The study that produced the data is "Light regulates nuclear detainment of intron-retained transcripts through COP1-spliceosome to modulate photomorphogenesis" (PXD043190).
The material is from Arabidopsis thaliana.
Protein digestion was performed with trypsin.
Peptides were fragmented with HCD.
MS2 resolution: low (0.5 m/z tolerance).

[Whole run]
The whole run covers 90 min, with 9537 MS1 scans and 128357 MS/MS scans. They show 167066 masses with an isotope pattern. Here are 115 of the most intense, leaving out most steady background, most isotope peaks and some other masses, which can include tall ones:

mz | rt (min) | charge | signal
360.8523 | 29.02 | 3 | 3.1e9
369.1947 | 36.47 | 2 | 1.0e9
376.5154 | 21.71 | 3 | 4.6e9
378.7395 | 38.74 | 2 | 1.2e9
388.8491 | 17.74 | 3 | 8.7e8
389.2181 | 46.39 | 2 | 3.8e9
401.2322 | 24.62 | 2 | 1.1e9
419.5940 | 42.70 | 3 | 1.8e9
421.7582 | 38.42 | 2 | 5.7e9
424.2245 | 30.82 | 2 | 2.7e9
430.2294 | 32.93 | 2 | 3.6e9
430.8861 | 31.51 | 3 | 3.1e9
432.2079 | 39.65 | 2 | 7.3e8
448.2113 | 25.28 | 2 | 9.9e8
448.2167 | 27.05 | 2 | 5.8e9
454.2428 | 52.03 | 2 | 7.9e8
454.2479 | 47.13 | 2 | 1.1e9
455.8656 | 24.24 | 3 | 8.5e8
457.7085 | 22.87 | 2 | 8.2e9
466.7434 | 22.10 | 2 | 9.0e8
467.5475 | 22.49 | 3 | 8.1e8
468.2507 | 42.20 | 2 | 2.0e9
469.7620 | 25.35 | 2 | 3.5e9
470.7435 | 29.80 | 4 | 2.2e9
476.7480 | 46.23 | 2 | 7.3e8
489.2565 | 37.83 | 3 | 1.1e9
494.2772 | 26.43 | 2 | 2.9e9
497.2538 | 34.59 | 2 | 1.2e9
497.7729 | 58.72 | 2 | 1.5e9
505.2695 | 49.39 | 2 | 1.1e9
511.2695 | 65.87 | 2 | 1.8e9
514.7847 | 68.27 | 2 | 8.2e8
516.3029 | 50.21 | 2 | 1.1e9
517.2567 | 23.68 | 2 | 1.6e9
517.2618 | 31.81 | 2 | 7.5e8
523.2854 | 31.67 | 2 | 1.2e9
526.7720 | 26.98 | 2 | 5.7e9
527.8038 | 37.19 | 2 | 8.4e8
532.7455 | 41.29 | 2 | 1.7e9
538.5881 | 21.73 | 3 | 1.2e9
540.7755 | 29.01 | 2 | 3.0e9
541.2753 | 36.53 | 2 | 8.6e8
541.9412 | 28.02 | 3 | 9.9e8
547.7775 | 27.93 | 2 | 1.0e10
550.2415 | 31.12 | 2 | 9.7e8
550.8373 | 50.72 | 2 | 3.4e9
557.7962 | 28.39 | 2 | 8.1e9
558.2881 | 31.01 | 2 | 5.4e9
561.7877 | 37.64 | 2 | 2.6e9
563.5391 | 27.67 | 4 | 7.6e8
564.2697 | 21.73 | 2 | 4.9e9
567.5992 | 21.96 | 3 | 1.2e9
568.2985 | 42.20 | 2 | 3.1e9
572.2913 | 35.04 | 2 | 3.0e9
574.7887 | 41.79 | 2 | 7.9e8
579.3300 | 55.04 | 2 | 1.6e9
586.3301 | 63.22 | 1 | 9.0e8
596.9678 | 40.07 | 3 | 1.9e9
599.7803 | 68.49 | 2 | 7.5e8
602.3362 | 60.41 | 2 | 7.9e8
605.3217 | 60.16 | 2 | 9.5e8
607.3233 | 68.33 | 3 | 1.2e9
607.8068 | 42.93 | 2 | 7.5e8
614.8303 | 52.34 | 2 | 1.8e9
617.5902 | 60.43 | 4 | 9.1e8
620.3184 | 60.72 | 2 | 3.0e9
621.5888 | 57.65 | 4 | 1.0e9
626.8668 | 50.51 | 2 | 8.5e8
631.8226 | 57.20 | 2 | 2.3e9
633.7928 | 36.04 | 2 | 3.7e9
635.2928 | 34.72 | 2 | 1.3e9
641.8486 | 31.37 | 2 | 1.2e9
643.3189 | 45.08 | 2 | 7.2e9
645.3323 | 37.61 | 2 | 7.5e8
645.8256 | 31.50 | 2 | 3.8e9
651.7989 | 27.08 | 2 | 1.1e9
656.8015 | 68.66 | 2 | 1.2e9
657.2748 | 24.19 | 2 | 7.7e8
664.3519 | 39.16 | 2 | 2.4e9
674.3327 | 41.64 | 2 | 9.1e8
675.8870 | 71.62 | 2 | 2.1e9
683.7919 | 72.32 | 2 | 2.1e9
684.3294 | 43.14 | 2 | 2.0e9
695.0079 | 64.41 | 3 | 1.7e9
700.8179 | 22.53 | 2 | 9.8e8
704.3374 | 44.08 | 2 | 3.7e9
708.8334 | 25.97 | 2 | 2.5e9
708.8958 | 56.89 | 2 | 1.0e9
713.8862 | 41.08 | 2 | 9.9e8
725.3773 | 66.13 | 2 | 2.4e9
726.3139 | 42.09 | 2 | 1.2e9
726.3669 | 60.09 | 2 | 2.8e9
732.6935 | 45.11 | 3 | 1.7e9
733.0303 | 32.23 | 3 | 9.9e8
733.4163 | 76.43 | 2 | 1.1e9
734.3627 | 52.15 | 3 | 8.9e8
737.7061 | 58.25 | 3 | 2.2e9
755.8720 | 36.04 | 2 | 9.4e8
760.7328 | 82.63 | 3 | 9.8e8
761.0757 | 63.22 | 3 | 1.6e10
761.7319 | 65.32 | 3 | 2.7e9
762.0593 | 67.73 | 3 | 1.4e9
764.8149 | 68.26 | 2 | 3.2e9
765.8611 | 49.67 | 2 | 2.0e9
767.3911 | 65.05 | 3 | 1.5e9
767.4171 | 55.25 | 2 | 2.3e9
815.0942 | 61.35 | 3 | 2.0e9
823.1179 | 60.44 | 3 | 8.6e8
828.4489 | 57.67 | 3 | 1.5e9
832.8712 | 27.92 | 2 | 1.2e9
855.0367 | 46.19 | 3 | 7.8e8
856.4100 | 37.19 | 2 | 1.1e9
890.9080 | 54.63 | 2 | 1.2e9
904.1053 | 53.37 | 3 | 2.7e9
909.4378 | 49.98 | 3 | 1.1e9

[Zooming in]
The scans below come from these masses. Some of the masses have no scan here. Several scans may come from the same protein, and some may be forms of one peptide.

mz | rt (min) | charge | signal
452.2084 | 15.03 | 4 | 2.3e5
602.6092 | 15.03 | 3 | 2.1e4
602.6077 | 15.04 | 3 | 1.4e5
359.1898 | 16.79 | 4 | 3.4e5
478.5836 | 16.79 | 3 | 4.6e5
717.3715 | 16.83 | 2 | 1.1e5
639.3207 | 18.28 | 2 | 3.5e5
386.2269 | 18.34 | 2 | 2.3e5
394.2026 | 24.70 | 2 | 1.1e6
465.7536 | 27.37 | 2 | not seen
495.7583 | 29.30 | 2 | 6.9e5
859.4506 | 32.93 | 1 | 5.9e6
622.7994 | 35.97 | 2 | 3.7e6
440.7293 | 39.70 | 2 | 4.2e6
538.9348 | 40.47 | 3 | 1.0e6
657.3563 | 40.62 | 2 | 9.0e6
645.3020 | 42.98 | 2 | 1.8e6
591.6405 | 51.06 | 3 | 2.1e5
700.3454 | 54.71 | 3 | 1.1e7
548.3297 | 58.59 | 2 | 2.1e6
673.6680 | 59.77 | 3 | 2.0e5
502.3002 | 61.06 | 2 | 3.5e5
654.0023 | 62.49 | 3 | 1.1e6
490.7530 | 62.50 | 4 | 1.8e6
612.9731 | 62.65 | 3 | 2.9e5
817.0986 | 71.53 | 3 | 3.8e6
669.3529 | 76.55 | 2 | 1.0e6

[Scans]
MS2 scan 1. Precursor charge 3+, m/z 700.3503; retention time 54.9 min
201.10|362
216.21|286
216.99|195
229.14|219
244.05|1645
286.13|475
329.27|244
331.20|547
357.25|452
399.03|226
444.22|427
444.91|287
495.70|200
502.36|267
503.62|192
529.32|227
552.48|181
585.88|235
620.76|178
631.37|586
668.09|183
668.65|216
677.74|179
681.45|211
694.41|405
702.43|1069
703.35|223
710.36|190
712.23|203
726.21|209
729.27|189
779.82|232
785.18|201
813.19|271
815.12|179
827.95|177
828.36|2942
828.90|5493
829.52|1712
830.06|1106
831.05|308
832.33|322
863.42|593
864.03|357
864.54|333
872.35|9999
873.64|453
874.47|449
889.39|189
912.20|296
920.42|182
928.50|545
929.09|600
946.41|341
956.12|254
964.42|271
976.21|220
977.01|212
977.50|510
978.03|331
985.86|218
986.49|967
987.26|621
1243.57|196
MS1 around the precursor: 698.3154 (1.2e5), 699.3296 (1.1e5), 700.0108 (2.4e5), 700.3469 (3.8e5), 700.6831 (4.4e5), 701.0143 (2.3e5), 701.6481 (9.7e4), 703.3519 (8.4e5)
Ion assignments: 201.10 (y(3)^2) | 502.36 (y(4)) | 631.37 (y(5)) | 702.43 (y(6)) | 946.41 (y(8)) | 779.82 (y(13)^2) | 828.90 (y(14)^2) | 872.35 (y(15)^2) | 986.49 (y(17)^2) | 244.05 (b(3)) | 357.25 (b(4)) | 444.22 (b(5)) | 703.35 (y(6) M+1)
Potential peptides:
  GADLSPLRNNDDEAETLLR: 99%
Protein: Inositol hexakisphosphate and diphosphoinositol-pentakisphosphate kinase VIP1 (VIP1, F4J8C6)

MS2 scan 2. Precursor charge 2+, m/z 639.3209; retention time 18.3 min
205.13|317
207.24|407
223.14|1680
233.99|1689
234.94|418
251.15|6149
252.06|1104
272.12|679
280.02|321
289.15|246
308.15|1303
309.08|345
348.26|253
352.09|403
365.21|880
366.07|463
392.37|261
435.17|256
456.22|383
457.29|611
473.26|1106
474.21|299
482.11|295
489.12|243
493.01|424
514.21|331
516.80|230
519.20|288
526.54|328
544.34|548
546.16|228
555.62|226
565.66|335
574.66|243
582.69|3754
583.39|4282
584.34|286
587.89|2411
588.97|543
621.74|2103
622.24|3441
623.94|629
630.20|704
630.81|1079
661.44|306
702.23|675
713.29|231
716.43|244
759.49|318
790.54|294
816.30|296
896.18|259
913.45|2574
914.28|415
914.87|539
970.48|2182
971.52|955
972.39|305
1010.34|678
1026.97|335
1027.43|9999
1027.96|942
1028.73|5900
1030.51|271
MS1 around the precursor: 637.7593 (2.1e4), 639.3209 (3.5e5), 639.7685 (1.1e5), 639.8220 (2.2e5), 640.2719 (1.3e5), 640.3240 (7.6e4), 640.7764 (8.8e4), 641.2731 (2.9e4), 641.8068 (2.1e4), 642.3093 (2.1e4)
Ion assignments: 289.15 (y(2)) | 473.26 (y(4)) | 544.34 (y(5)) | 759.49 (y(8)) | 816.30 (y(9)) | 913.45 (y(10)) | 457.29 (y(10)^2) | 970.48 (y(11)) | 1027.43 (y(12)) | 514.21 (y(12)^2) | 582.69 (y(13)^2) | 251.15 (b(2)) | 308.15 (b(3)) | 365.21 (b(4)) | 519.20 (b(6)) | 272.12 (y(2)-NH3) | 456.22 (y(4)-NH3) | 716.43 (b(9)-H2O) | 223.14 (a(2)) | 474.21 (y(4) M+1) | 914.28 (y(10) M+1) | 971.52 (y(11) M+1)
Potential peptides:
  LHGGPGGGTAPSNR: 99%
Protein: Proline iminopeptidase (PIP, P93732)

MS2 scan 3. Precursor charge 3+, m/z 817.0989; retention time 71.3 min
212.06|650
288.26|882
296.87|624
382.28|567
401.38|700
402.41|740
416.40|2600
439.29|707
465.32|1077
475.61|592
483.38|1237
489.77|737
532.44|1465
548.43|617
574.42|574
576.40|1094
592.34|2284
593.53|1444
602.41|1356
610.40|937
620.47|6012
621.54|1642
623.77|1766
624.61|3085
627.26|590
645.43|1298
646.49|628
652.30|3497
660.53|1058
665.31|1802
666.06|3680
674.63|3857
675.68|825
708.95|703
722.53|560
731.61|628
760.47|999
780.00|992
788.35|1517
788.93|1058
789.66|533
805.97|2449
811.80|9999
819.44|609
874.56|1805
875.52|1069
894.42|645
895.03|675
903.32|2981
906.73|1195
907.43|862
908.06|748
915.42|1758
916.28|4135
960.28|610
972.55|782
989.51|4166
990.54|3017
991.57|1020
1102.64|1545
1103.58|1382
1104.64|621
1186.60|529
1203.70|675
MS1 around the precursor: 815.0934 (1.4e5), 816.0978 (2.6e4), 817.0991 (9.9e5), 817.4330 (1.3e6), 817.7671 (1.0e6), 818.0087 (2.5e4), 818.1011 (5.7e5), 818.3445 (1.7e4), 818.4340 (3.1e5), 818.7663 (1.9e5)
Ion assignments: no ion series assigned
Potential peptides: none found

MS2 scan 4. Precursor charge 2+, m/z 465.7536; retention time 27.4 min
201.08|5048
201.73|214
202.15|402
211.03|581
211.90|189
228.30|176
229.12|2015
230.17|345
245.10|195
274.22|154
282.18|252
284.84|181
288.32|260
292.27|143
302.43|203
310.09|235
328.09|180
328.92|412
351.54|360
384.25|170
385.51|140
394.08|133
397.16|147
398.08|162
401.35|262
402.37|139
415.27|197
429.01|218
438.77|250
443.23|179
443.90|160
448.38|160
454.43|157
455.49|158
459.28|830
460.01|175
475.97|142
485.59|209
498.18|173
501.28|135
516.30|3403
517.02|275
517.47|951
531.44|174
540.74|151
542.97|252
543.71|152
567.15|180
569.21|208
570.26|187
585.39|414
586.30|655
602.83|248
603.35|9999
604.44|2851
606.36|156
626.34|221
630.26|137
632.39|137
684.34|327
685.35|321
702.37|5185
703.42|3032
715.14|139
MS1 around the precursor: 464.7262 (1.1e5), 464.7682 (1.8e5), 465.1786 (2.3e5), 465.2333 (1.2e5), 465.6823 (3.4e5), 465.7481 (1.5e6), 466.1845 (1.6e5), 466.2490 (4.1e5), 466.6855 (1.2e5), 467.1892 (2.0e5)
Ion assignments: 288.32 (y(2)) | 459.28 (y(4)) | 516.30 (y(5)) | 603.35 (y(6)) | 702.37 (y(7)) | 401.35 (y(8)^2) | 229.12 (b(2)) | 585.39 (y(6)-H2O) | 586.30 (y(6)-NH3) | 684.34 (y(7)-H2O) | 211.03 (b(2)-H2O) | 310.09 (b(3)-H2O) | 626.34 (b(7)-NH3) | 201.08 (a(2)) | 604.44 (y(6) M+1) | 703.42 (y(7) M+1)
Potential peptides:
  EVVSGGNLR: 99%
Protein: Protein PIR (PIR, Q5S2C3)

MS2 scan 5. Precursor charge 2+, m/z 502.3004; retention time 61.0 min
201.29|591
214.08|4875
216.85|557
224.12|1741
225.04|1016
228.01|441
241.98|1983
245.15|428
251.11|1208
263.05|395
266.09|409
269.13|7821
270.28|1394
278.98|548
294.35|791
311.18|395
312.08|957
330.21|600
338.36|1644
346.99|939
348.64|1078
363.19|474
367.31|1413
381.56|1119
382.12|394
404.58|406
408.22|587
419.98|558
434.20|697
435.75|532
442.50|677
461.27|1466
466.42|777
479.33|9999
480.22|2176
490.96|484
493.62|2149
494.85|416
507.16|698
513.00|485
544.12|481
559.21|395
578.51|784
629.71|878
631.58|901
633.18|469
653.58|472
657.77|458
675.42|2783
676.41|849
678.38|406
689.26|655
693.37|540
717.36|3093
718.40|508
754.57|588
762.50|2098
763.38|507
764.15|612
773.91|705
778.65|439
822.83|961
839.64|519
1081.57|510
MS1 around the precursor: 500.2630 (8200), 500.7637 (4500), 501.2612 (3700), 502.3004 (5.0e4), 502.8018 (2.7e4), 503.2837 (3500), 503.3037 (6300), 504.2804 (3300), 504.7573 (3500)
Ion assignments: 269.13 (y(2)) | 479.33 (y(4)) | 578.51 (y(5)) | 675.42 (y(6)) | 338.36 (y(6)^2) | 762.50 (y(7)) | 251.11 (y(2)-H2O) | 461.27 (y(4)-H2O) | 224.12 (b(2)-H2O) | 311.18 (b(3)-H2O) | 312.08 (b(3)-NH3) | 408.22 (b(4)-H2O) | 717.36 (b(7)-H2O) | 214.08 (a(2)) | 493.62 (precursor-H2O^2) | 480.22 (y(4) M+1) | 676.41 (y(6) M+1) | 763.38 (y(7) M+1)
Potential peptides:
  QISPVPIHL: 99%
Protein: Phragmoplastin DRP1E (DRP1E, Q9FNX5)

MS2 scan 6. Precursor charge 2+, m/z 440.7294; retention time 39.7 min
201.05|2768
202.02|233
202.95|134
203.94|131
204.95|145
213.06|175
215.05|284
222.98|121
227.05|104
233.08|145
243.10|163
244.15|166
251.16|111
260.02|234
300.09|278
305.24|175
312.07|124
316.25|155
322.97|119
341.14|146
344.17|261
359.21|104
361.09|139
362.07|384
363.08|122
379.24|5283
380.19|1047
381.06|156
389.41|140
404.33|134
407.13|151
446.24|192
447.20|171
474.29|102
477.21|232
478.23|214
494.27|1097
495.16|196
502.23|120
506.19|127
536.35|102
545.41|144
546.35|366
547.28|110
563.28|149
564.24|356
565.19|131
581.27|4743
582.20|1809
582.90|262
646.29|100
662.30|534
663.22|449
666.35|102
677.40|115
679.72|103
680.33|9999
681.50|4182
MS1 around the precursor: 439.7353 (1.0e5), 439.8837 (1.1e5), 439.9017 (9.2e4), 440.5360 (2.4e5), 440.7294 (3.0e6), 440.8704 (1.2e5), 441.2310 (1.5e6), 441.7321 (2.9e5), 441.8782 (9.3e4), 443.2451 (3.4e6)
Ion assignments: 379.24 (y(3)) | 494.27 (y(4)) | 581.27 (y(5)) | 680.33 (y(6)) | 201.05 (b(2)) | 300.09 (b(3)) | 477.21 (y(4)-NH3) | 564.24 (y(5)-NH3) | 662.30 (y(6)-H2O) | 380.19 (y(3) M+1) | 495.16 (y(4) M+1) | 565.19 (y(5)-NH3 M+1) | 582.20 (y(5) M+1) | 681.50 (y(6) M+1)
Potential peptides:
  SIVSDGFR: 98%
Protein: Cold shock domain-containing protein 3 (CSP3, Q94C69)

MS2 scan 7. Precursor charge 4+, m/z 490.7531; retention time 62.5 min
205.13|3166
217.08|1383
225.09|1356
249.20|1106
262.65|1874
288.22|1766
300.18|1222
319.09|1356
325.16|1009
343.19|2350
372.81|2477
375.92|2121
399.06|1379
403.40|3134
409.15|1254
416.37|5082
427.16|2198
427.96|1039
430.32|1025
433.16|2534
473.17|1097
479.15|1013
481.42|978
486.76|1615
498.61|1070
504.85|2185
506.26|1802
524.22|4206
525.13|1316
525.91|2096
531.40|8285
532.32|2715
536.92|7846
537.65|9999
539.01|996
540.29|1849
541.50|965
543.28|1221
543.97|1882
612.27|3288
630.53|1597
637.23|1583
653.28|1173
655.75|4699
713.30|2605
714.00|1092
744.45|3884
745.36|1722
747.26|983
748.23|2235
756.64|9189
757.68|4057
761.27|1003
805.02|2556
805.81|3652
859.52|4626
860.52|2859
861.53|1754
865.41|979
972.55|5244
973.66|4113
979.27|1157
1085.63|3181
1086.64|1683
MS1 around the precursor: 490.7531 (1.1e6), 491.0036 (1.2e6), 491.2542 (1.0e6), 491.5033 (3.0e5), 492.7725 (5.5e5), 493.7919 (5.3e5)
Ion assignments: 288.22 (y(2)) | 416.37 (y(3)) | 531.40 (y(4)) | 630.53 (y(5)) | 744.45 (y(6)) | 372.81 (y(6)^2) | 859.52 (y(7)) | 430.32 (y(7)^2) | 972.55 (y(8)) | 486.76 (y(8)^2) | 325.16 (y(8)^3) | 1085.63 (y(9)) | 543.28 (y(9)^2) | 612.27 (y(10)^2) | 655.75 (y(11)^2) | 756.64 (y(13)^2) | 805.02 (y(14)^2) | 205.13 (b(2)) | 532.32 (y(4) M+1) | 745.36 (y(6) M+1) | 860.52 (y(7) M+1) | 973.66 (y(8) M+1) | 1086.64 (y(9) M+1)
Potential peptides:
  GFFPSDSHLLDNVDKIR: 99%
Protein: Proline iminopeptidase (PIP, P93732)

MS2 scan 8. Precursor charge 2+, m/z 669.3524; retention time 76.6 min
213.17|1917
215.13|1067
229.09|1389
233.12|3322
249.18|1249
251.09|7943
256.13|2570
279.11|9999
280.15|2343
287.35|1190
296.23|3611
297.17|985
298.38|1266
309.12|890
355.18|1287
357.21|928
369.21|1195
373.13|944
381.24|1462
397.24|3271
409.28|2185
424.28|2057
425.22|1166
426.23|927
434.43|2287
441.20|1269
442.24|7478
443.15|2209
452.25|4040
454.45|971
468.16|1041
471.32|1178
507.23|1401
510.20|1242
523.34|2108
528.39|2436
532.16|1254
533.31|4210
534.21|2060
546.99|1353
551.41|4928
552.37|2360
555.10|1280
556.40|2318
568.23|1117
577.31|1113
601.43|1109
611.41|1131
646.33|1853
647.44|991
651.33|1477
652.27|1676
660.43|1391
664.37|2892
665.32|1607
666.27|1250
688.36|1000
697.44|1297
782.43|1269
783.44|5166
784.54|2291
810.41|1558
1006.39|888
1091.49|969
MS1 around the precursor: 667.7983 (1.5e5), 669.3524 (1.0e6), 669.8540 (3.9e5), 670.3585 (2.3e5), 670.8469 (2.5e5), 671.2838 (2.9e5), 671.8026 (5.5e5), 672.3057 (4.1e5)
Ion assignments: 233.12 (y(2)) | 528.39 (y(5)) | 783.44 (y(8)) | 279.11 (b(2)) | 442.24 (b(3)) | 652.27 (b(5)) | 810.41 (b(7)) | 215.13 (y(2)-H2O) | 611.41 (y(6)-H2O) | 251.09 (a(2)) | 782.43 (a(7)) | 660.43 (precursor-H2O^2) | 443.15 (b(3) M+1) | 784.54 (y(8) M+1)
Potential peptides:
  DYYLPGTPVVIT: 99%
Protein: Lysine-specific demethylase JMJ30 (JMJ30, Q8RWR1)

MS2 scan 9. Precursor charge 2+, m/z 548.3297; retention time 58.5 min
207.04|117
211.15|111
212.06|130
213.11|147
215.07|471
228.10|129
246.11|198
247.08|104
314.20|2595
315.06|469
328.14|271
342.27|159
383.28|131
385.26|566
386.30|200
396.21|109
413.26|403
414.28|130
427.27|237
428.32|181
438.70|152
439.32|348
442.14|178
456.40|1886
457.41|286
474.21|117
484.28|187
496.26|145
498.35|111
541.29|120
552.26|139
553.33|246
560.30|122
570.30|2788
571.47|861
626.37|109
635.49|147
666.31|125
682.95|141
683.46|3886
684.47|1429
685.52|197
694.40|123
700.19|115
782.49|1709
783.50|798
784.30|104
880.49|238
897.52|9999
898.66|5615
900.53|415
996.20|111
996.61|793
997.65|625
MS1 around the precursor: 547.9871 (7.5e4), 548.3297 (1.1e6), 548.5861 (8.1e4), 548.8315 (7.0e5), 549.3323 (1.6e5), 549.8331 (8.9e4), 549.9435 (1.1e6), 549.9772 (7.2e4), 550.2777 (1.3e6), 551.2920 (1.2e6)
Ion assignments: 456.40 (y(4)) | 570.30 (y(5)) | 683.46 (y(6)) | 782.49 (y(7)) | 897.52 (y(8)) | 996.61 (y(9)) | 314.20 (b(3)) | 413.26 (b(4)) | 439.32 (y(4)-NH3) | 553.33 (y(5)-NH3) | 880.49 (y(8)-NH3) | 385.26 (a(4)) | 414.28 (b(4) M+1) | 457.41 (y(4) M+1) | 571.47 (y(5) M+1) | 684.47 (y(6) M+1) | 783.50 (y(7) M+1) | 898.66 (y(8) M+1) | 997.65 (y(9) M+1)
Potential peptides:
  VVDVLNPLAR: 99%
Protein: Chlorophyllide a oxygenase, chloroplastic (CAO, Q9MBA1)

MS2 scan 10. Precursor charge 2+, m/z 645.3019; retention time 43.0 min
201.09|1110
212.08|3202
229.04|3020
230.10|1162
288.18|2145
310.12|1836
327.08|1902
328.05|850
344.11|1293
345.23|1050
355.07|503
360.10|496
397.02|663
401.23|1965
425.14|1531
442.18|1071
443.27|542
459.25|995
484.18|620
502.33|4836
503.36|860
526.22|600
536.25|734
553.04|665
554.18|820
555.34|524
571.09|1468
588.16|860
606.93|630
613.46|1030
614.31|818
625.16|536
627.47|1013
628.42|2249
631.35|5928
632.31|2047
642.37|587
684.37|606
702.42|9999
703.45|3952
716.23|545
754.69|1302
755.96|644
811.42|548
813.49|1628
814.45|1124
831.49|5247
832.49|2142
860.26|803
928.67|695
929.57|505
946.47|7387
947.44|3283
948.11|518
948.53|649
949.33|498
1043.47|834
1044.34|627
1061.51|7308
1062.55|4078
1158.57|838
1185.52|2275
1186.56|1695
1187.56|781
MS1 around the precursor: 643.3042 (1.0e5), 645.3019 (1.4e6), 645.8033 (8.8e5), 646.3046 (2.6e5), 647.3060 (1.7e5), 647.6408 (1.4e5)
Compared with scan 1, the neutral mass is about 809.44 Da lighter. Recurring here: that scan's y(4), y(5), y(6) and y(8).
Ion assignments: 288.18 (y(2)) | 401.23 (y(3)) | 502.33 (y(4)) | 631.35 (y(5)) | 702.42 (y(6)) | 831.49 (y(7)) | 946.47 (y(8)) | 1061.51 (y(9)) | 229.04 (b(2)) | 344.11 (b(3)) | 459.25 (b(4)) | 588.16 (b(5)) | 684.37 (y(6)-H2O) | 813.49 (y(7)-H2O) | 1043.47 (y(9)-H2O) | 1158.57 (y(10)-NH3) | 212.08 (b(2)-NH3) | 327.08 (b(3)-NH3) | 442.18 (b(4)-NH3) | 571.09 (b(5)-NH3) | 201.09 (a(2)) | 503.36 (y(4) M+1) | 632.31 (y(5) M+1) | 703.45 (y(6) M+1) | 832.49 (y(7) M+1) | 947.44 (y(8) M+1) | 1044.34 (y(9)-H2O M+1) | 1062.55 (y(9) M+1)
Potential peptides:
  NNDDEAETLLR: 99%
Protein: Inositol hexakisphosphate and diphosphoinositol-pentakisphosphate kinase VIP1 (VIP1, F4J8C6)

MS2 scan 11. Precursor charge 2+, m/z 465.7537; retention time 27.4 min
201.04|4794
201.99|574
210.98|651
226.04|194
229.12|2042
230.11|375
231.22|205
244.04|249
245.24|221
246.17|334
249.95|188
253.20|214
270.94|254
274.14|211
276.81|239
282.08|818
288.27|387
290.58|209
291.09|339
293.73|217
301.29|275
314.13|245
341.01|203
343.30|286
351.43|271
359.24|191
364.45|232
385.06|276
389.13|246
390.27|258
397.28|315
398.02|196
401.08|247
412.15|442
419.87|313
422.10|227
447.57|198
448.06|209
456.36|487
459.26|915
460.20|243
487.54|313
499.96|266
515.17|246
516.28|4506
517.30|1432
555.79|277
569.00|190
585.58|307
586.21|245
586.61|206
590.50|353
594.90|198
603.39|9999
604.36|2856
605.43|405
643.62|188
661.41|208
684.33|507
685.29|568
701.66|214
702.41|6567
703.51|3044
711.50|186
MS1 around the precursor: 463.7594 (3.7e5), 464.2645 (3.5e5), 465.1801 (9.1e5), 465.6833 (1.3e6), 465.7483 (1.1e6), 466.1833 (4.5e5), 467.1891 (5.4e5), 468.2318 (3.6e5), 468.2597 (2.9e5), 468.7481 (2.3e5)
Same precursor as scan 4 and at about the same time. Shared peaks include scan 4's b(2), y(2), y(4), y(5), y(6) and y(7).
Ion assignments: 288.27 (y(2)) | 459.26 (y(4)) | 516.28 (y(5)) | 603.39 (y(6)) | 702.41 (y(7)) | 229.12 (b(2)) | 397.28 (b(4)-H2O) | 201.04 (a(2)) | 460.20 (y(4) M+1) | 517.30 (y(5) M+1) | 604.36 (y(6) M+1) | 703.51 (y(7) M+1)
Potential peptides:
  EVVSGGNLR: 99%
Protein: Protein PIR (PIR, Q5S2C3)

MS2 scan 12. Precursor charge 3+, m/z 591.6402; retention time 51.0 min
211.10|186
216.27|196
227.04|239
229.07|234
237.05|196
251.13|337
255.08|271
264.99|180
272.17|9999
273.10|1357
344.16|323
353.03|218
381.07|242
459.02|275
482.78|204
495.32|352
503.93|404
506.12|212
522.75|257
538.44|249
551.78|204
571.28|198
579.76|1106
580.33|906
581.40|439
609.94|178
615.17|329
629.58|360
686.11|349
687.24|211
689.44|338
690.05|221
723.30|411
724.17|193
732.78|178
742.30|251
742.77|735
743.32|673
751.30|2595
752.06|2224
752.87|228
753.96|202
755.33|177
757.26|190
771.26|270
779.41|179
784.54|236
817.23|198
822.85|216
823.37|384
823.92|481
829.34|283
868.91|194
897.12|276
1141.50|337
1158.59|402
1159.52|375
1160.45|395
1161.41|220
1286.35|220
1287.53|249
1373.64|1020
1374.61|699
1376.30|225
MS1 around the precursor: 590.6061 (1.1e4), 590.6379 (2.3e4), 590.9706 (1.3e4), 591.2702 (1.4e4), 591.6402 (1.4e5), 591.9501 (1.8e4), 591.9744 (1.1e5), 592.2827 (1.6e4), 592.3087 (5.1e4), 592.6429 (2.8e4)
Ion assignments: 272.17 (y(2)) | 615.17 (y(5)) | 822.85 (y(13)^2) | 344.16 (b(3)) | 1158.59 (b(9)) | 579.76 (b(9)^2) | 751.30 (b(12)^2) | 255.08 (y(2)-NH3)
Potential peptides:
  KSQWRPLFDVEDPR: 99%
Protein: Chlorophyllide a oxygenase, chloroplastic (CAO, Q9MBA1)

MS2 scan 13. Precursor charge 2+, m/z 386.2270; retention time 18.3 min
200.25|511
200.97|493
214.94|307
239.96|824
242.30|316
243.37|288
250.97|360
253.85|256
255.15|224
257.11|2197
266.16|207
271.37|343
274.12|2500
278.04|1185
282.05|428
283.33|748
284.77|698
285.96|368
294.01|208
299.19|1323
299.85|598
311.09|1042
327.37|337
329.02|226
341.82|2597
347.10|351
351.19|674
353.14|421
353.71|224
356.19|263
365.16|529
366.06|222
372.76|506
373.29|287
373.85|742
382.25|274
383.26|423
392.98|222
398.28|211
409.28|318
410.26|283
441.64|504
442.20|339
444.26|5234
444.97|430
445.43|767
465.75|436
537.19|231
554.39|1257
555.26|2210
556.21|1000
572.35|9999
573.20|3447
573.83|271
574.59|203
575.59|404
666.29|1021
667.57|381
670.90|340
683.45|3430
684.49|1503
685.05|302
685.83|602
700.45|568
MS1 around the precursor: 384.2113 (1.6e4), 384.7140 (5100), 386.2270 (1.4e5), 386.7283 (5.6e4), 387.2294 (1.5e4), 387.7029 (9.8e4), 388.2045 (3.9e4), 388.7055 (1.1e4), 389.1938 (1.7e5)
Ion assignments: 274.12 (y(2)) | 373.29 (y(3)) | 444.26 (y(4)) | 572.35 (y(5)) | 700.45 (y(6)) | 257.11 (y(2)-NH3) | 555.26 (y(5)-NH3) | 311.09 (b(3)-NH3) | 382.25 (b(4)-NH3) | 556.21 (y(5)-NH3 M+1) | 573.20 (y(5) M+1)
Potential peptides:
  AQQAVVR: 95%
Protein: Arginine--tRNA ligase, chloroplastic/mitochondrial (EMB1027, O23247) (or a close relative)

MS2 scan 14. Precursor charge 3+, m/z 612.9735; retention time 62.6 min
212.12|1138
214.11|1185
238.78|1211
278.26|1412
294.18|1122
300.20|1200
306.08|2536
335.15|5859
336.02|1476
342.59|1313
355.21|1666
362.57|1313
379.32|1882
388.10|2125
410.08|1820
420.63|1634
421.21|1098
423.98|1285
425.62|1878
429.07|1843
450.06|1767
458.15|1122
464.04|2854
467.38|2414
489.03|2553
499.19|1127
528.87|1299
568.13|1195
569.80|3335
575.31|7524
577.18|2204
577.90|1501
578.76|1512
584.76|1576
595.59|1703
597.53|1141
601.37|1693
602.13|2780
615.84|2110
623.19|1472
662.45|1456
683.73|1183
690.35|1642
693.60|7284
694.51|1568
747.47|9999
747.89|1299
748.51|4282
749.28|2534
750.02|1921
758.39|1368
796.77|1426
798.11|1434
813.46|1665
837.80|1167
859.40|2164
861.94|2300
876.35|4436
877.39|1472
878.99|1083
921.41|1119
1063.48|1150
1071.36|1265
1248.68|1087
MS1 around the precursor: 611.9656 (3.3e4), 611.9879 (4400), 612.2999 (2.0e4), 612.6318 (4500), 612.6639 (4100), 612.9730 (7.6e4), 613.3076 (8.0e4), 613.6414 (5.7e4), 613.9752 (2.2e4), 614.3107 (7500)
Ion assignments: 278.26 (y(2)) | 335.15 (y(3)) | 464.04 (y(4)) | 577.18 (y(5)) | 690.35 (y(6)) | 747.47 (y(7)) | 876.35 (y(8)) | 813.46 (y(14)^2) | 861.94 (y(15)^2) | 575.31 (y(15)^3) | 212.12 (b(2)) | 388.10 (b(7)^2) | 877.39 (y(8) M+1)
Potential peptides:
  NPQIHQGWEGLLEGMK: 99%
Protein: Protein PIR (PIR, Q5S2C3)

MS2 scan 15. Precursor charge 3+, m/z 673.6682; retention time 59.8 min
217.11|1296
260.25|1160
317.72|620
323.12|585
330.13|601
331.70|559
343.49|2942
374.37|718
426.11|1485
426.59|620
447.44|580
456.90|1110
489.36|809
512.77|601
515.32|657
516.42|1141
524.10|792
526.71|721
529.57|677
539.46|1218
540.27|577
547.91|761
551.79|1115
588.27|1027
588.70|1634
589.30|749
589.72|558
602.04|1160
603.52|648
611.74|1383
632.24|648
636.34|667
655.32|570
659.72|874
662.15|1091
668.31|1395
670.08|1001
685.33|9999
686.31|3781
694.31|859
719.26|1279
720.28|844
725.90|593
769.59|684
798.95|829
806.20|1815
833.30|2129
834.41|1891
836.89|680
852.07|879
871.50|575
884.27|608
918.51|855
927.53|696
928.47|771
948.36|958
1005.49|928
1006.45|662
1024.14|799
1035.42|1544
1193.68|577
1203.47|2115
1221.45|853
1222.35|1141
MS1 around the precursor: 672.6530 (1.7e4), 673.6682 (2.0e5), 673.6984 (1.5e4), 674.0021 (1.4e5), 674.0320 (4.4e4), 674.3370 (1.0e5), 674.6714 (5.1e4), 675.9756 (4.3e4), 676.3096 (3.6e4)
Ion assignments: 260.25 (y(2)) | 588.27 (y(5)) | 685.33 (y(6)) | 927.53 (y(8)) | 515.32 (b(5)) | 662.15 (b(6)) | 331.70 (b(6)^2) | 719.26 (b(7)) | 833.30 (b(8)) | 948.36 (b(9)) | 1005.49 (b(10)) | 1221.45 (b(12)) | 611.74 (b(12)^2) | 1203.47 (b(12)-H2O) | 871.50 (b(17)-H2O^2) | 668.31 (y(6)-NH3 or b(13)^2) | 686.31 (y(6) M+1) | 1006.45 (b(10) M+1)
Potential peptides:
  RPGGFFGNN[Deamidated]GSEIPVNDLK: 75%
  RPGGFFGN[Deamidated]NGSEIPVNDLK: 20%
Too few site-determining ions to place the modification firmly.
Protein: Protein PIR (PIR, Q5S2C3)

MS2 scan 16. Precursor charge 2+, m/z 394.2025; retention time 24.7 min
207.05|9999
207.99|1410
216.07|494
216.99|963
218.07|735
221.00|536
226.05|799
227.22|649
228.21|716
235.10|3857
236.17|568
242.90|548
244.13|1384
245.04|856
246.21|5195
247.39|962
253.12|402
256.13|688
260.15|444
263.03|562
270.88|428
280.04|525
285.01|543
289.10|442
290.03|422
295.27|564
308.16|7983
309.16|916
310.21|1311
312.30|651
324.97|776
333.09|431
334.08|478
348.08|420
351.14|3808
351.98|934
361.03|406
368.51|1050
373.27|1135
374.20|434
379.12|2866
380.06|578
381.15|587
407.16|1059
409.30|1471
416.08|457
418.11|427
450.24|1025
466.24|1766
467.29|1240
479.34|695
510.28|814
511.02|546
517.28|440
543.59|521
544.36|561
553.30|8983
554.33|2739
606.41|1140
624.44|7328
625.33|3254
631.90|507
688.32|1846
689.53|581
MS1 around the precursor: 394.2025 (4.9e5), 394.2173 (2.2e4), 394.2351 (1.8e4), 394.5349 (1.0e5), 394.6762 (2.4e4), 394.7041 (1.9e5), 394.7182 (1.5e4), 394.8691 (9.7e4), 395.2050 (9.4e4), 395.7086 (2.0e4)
Ion assignments: 246.21 (y(2)) | 409.30 (y(3)) | 466.24 (y(4)) | 553.30 (y(5)) | 624.44 (y(6)) | 235.10 (b(2)) | 379.12 (b(4)) | 228.21 (y(2)-H2O) | 207.05 (a(2)) | 380.06 (b(4) M+1) | 554.33 (y(5) M+1) | 625.33 (y(6) M+1)
Potential peptides:
  YASGYVK: 99%
Protein: Beta-D-xylosidase 4 (BXL4, Q9FLG1)

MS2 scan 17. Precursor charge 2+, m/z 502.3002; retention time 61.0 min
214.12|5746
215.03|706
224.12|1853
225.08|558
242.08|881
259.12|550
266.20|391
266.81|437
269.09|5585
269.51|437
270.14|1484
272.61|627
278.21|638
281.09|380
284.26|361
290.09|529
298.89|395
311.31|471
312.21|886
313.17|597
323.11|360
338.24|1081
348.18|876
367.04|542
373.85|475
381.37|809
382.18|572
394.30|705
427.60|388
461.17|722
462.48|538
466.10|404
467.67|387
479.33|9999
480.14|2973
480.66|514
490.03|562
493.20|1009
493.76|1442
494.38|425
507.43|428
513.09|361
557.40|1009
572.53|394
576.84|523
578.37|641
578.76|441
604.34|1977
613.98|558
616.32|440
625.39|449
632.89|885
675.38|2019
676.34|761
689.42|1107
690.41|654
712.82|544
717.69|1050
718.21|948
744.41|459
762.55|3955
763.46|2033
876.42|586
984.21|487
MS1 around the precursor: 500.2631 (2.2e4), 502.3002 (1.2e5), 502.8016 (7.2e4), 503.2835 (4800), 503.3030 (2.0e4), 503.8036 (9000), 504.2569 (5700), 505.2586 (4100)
The same precursor as scan 5 and at about the same time. Recurring here: scan 5's y(2), y(4), y(5), y(6), y(6)^2 and y(7).
Ion assignments: 269.09 (y(2)) | 479.33 (y(4)) | 578.37 (y(5)) | 675.38 (y(6)) | 338.24 (y(6)^2) | 762.55 (y(7)) | 242.08 (b(2)) | 744.41 (y(7)-H2O) | 224.12 (b(2)-H2O) | 312.21 (b(3)-NH3) | 604.34 (b(6)-H2O) | 214.12 (a(2)) | 493.20 (precursor-H2O^2) | 480.14 (y(4) M+1) | 676.34 (y(6) M+1) | 763.46 (y(7) M+1)
Potential peptides:
  QISPVPIHL: 99%
Protein: Phragmoplastin DRP1E (DRP1E, Q9FNX5)

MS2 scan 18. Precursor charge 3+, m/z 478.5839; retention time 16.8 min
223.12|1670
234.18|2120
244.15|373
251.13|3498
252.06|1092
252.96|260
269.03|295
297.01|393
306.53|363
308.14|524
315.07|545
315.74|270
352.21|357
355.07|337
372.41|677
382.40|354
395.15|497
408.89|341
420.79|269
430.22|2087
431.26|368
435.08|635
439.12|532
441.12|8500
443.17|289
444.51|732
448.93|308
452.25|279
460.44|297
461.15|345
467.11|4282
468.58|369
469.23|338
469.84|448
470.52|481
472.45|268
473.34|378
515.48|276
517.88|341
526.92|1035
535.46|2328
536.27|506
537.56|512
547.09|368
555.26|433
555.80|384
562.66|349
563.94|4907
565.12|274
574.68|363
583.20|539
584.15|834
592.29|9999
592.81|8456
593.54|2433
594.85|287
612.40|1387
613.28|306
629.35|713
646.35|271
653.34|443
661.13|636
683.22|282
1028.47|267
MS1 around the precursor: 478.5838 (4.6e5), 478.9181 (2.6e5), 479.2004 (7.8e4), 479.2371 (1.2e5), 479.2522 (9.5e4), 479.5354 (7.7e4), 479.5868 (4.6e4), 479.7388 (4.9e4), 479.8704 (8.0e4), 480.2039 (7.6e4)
Against scan 2, this peptide measures about 156.10 Da heavier. Recurring here: scan 2's b(2) and b(3). Moved by the same mass, divided by the ion's charge: scan 2's y(4) to 629.35 (y(5) here), y(10)^2 to 535.46 (y(11)^2 here), y(12)^2 to 592.29 (y(13)^2 here).
Ion assignments: 629.35 (y(5)) | 430.22 (y(8)^2) | 535.46 (y(11)^2) | 563.94 (y(12)^2) | 592.29 (y(13)^2) | 441.12 (y(14)^3) | 251.13 (b(2)) | 308.14 (b(3)) | 612.40 (y(5)-NH3) | 223.12 (a(2) or y(3)^2) | 613.28 (y(5)-NH3 M+1)
Potential peptides:
  LHGGPGGGTAPSNRR: 99%
Protein: Proline iminopeptidase (PIP, P93732)

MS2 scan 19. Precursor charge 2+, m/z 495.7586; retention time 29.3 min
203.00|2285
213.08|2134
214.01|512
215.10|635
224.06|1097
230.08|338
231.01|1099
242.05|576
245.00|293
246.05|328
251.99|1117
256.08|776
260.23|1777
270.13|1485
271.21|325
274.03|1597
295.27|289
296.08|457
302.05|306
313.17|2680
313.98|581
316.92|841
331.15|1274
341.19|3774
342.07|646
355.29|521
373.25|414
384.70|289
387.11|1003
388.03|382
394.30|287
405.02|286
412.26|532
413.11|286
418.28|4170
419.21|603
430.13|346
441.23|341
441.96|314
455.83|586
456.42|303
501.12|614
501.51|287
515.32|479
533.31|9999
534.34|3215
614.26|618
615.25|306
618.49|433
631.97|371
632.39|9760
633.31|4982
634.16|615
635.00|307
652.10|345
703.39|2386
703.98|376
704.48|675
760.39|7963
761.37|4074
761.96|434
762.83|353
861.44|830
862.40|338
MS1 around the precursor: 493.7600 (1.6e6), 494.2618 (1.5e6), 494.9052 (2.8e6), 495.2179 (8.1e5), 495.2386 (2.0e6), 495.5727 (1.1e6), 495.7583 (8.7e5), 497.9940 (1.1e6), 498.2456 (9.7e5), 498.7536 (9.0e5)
Ion assignments: 260.23 (y(2)) | 418.28 (y(4)) | 533.31 (y(5)) | 632.39 (y(6)) | 316.92 (y(6)^2) | 703.39 (y(7)) | 760.39 (y(8)) | 861.44 (y(9)) | 231.01 (b(2)) | 313.17 (y(3)-H2O) | 515.32 (y(5)-H2O) | 614.26 (y(6)-H2O) | 213.08 (b(2)-H2O) | 270.13 (b(3)-H2O) | 341.19 (b(4)-H2O) | 203.00 (a(2)) | 331.15 (y(3) or a(4)) | 419.21 (y(4) M+1) | 534.34 (y(5) M+1) | 633.31 (y(6) M+1) | 761.37 (y(8) M+1) | 862.40 (y(9) M+1)
Potential peptides:
  ETGAVDSALK: 99%
Protein: Exportin-T (PSD, Q7PC79)

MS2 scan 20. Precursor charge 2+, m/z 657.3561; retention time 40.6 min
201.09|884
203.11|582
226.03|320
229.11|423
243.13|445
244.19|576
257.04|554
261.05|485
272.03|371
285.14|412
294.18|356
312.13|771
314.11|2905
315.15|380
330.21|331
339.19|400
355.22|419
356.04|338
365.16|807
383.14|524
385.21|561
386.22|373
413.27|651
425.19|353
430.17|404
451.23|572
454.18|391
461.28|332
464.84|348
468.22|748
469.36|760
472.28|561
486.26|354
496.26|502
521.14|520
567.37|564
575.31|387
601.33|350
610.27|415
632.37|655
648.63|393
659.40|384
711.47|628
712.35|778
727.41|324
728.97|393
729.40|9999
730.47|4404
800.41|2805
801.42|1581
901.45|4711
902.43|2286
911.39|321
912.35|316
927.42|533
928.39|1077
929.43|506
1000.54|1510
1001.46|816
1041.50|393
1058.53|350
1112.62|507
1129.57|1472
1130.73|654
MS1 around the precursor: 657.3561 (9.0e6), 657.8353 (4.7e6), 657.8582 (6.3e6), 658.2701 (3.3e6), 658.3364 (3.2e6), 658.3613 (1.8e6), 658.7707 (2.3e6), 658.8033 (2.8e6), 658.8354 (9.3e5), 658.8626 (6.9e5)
Ion assignments: 261.05 (y(2)) | 461.28 (y(4)) | 575.31 (y(6)) | 632.37 (y(7)) | 729.40 (y(8)) | 365.16 (y(8)^2) | 800.41 (y(9)) | 901.45 (y(10)) | 451.23 (y(10)^2) | 1000.54 (y(11)) | 1129.57 (y(12)) | 314.11 (b(3)) | 413.27 (b(4)) | 243.13 (y(2)-H2O) | 244.19 (y(2)-NH3) | 712.35 (y(8)-NH3) | 1112.62 (y(12)-NH3) | 496.26 (b(5)-H2O) | 567.37 (b(6)-H2O) | 385.21 (a(4)) | 486.26 (a(5)) | 730.47 (y(8) M+1) | 801.42 (y(9) M+1) | 902.43 (y(10) M+1) | 1001.46 (y(11) M+1) | 1130.73 (y(12) M+1)
Potential peptides:
  AIEVTAPGGGSLNK: 99%
Protein: Cold shock domain-containing protein 3 (CSP3, Q94C69)

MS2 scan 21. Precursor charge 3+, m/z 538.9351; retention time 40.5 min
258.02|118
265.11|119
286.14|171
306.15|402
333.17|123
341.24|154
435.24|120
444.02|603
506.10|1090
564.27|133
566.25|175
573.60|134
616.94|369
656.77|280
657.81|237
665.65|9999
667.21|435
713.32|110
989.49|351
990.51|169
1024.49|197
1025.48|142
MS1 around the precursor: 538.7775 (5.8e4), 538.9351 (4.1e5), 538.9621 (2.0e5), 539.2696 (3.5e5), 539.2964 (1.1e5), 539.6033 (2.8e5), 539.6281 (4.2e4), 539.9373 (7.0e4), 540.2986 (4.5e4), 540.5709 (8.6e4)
Ion assignments: 306.15 (y(2)) | 435.24 (y(3)) | 564.27 (y(4)) | 989.49 (y(9)) | 616.94 (y(11)^2) | 665.65 (y(12)^2) | 444.02 (y(12)^3) | 286.14 (b(3)) | 990.51 (y(9) M+1)
Potential peptides:
  DGLPSRPGAVTEEMR: 99%
Protein: Exportin-T (PSD, Q7PC79)

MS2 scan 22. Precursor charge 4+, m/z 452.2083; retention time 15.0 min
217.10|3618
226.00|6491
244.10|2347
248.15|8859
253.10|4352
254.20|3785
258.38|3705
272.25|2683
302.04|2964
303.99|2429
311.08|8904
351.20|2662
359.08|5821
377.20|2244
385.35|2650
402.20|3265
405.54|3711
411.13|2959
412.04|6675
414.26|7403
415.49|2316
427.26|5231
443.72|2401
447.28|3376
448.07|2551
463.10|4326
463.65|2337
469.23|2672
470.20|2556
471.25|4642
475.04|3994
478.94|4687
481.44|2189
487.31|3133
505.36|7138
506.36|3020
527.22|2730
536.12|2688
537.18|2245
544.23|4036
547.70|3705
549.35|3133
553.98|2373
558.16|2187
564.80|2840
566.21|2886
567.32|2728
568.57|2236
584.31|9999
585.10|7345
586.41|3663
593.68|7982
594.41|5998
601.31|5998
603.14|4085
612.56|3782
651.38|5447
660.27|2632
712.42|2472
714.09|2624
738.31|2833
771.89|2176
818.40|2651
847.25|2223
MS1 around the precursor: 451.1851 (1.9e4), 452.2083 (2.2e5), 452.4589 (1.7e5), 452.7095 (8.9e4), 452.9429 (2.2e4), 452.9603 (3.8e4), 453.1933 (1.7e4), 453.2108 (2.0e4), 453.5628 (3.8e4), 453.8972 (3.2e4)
Ion assignments: 248.15 (y(2)) | 377.20 (y(3)) | 505.36 (y(4)) | 547.70 (y(9)^2) | 469.23 (b(5)) | 584.31 (b(6)) | 712.42 (b(7)) | 414.26 (b(8)^2) | 478.94 (b(9)^2) | 536.12 (b(10)^2) | 593.68 (b(11)^2) | 651.38 (b(12)^2) | 566.21 (b(6)-H2O) | 527.22 (b(10)-H2O^2) | 506.36 (y(4) M+1)
Potential peptides:
  RPGTGDKDEDDDKETK: 99%
Protein: Inositol hexakisphosphate and diphosphoinositol-pentakisphosphate kinase VIP1 (VIP1, F4J8C6)

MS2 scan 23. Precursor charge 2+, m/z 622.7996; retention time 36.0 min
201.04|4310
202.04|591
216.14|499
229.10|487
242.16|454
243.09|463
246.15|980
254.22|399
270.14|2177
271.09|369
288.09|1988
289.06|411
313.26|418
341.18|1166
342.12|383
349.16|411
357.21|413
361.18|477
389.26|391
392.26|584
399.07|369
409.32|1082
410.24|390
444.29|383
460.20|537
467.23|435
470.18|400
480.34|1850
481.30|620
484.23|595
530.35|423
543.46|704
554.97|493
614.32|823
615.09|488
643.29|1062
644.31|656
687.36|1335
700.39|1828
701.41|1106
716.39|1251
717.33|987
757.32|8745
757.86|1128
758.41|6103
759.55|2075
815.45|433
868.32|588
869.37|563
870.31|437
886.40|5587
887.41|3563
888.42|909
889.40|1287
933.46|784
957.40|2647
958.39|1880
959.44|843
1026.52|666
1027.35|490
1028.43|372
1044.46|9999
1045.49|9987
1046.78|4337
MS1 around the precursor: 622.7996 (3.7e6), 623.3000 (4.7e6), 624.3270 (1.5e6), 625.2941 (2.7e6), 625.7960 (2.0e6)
Ion assignments: 246.15 (y(2)) | 409.32 (y(3)) | 480.34 (y(4)) | 643.29 (y(5)) | 700.39 (y(6)) | 757.32 (y(7)) | 886.40 (y(8)) | 957.40 (y(9)) | 1044.46 (y(10)) | 201.04 (b(2)) | 288.09 (b(3)) | 229.10 (y(2)-NH3) | 392.26 (y(3)-NH3) | 868.32 (y(8)-H2O) | 1026.52 (y(10)-H2O) | 270.14 (b(3)-H2O) | 341.18 (b(4)-H2O) | 470.18 (b(5)-H2O) | 460.20 (a(5)) | 410.24 (y(3) M+1) | 481.30 (y(4) M+1) | 887.41 (y(8) M+1) | 958.39 (y(9) M+1)
Potential peptides:
  SISAEGGYAYAR: 99%
Protein: Lysine-specific demethylase JMJ30 (JMJ30, Q8RWR1)

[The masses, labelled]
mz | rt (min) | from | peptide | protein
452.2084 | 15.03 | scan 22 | RPGTGDKDEDDDKETK | VIP1
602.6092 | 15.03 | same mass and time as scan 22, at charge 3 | RPGTGDKDEDDDKETK | VIP1
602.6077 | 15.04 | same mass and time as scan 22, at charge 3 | RPGTGDKDEDDDKETK | VIP1
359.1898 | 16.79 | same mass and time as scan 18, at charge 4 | LHGGPGGGTAPSNRR | PIP
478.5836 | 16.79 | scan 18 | LHGGPGGGTAPSNRR | PIP
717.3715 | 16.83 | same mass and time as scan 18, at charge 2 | LHGGPGGGTAPSNRR | PIP
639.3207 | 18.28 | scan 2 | LHGGPGGGTAPSNR | PIP
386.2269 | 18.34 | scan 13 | AQQAVVR | EMB1027 (or a close relative)
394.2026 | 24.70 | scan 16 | YASGYVK | BXL4
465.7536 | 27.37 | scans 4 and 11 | EVVSGGNLR | PIR
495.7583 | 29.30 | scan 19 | ETGAVDSALK | PSD
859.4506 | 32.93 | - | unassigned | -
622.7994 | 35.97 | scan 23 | SISAEGGYAYAR | JMJ30
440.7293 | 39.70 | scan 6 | SIVSDGFR | CSP3
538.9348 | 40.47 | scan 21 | DGLPSRPGAVTEEMR | PSD
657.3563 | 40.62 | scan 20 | AIEVTAPGGGSLNK | CSP3
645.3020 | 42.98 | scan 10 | NNDDEAETLLR | VIP1
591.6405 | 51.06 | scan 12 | KSQWRPLFDVEDPR | CAO
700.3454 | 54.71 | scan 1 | GADLSPLRNNDDEAETLLR | VIP1
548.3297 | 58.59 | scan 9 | VVDVLNPLAR | CAO
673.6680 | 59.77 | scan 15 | RPGGFFGNN[Deamidated]GSEIPVNDLK (site uncertain) | PIR
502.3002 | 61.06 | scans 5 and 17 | QISPVPIHL | DRP1E
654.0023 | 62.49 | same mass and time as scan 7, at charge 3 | GFFPSDSHLLDNVDKIR | PIP
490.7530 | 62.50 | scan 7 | GFFPSDSHLLDNVDKIR | PIP
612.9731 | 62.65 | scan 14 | NPQIHQGWEGLLEGMK | PIR
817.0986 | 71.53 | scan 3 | unassigned | -
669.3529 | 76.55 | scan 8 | DYYLPGTPVVIT | JMJ30

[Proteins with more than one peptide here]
- Scans 1, 10 and 22: 3 peptides of Inositol hexakisphosphate and diphosphoinositol-pentakisphosphate kinase VIP1 (VIP1, F4J8C6). These scans cover residues 841-856 and 955-973 of its 1050 residues.
- Scans 2, 7 and 18: 3 peptides of Proline iminopeptidase (PIP, P93732). These scans cover residues 102-116 and 301-317 of its 380 residues.
- Scans 4, 11, 14 and 15: 3 peptides of Protein PIR (PIR, Q5S2C3). These scans cover residues 576-603 and 1211-1226 of its 1282 residues.
- Scans 6 and 20: 2 peptides of Cold shock domain-containing protein 3 (CSP3, Q94C69). These scans cover residues 42-49 and 71-84 of its 301 residues.
- Scans 8 and 23: 2 peptides of Lysine-specific demethylase JMJ30 (JMJ30, Q8RWR1). These scans cover residues 32-43 and 202-213 of its 429 residues.
- Scans 9 and 12: 2 peptides of Chlorophyllide a oxygenase, chloroplastic (CAO, Q9MBA1). These scans cover residues 51-64 and 109-118 of its 536 residues.
- Scans 19 and 21: 2 peptides of Exportin-T (PSD, Q7PC79). These scans cover residues 13-22 and 786-800 of its 988 residues.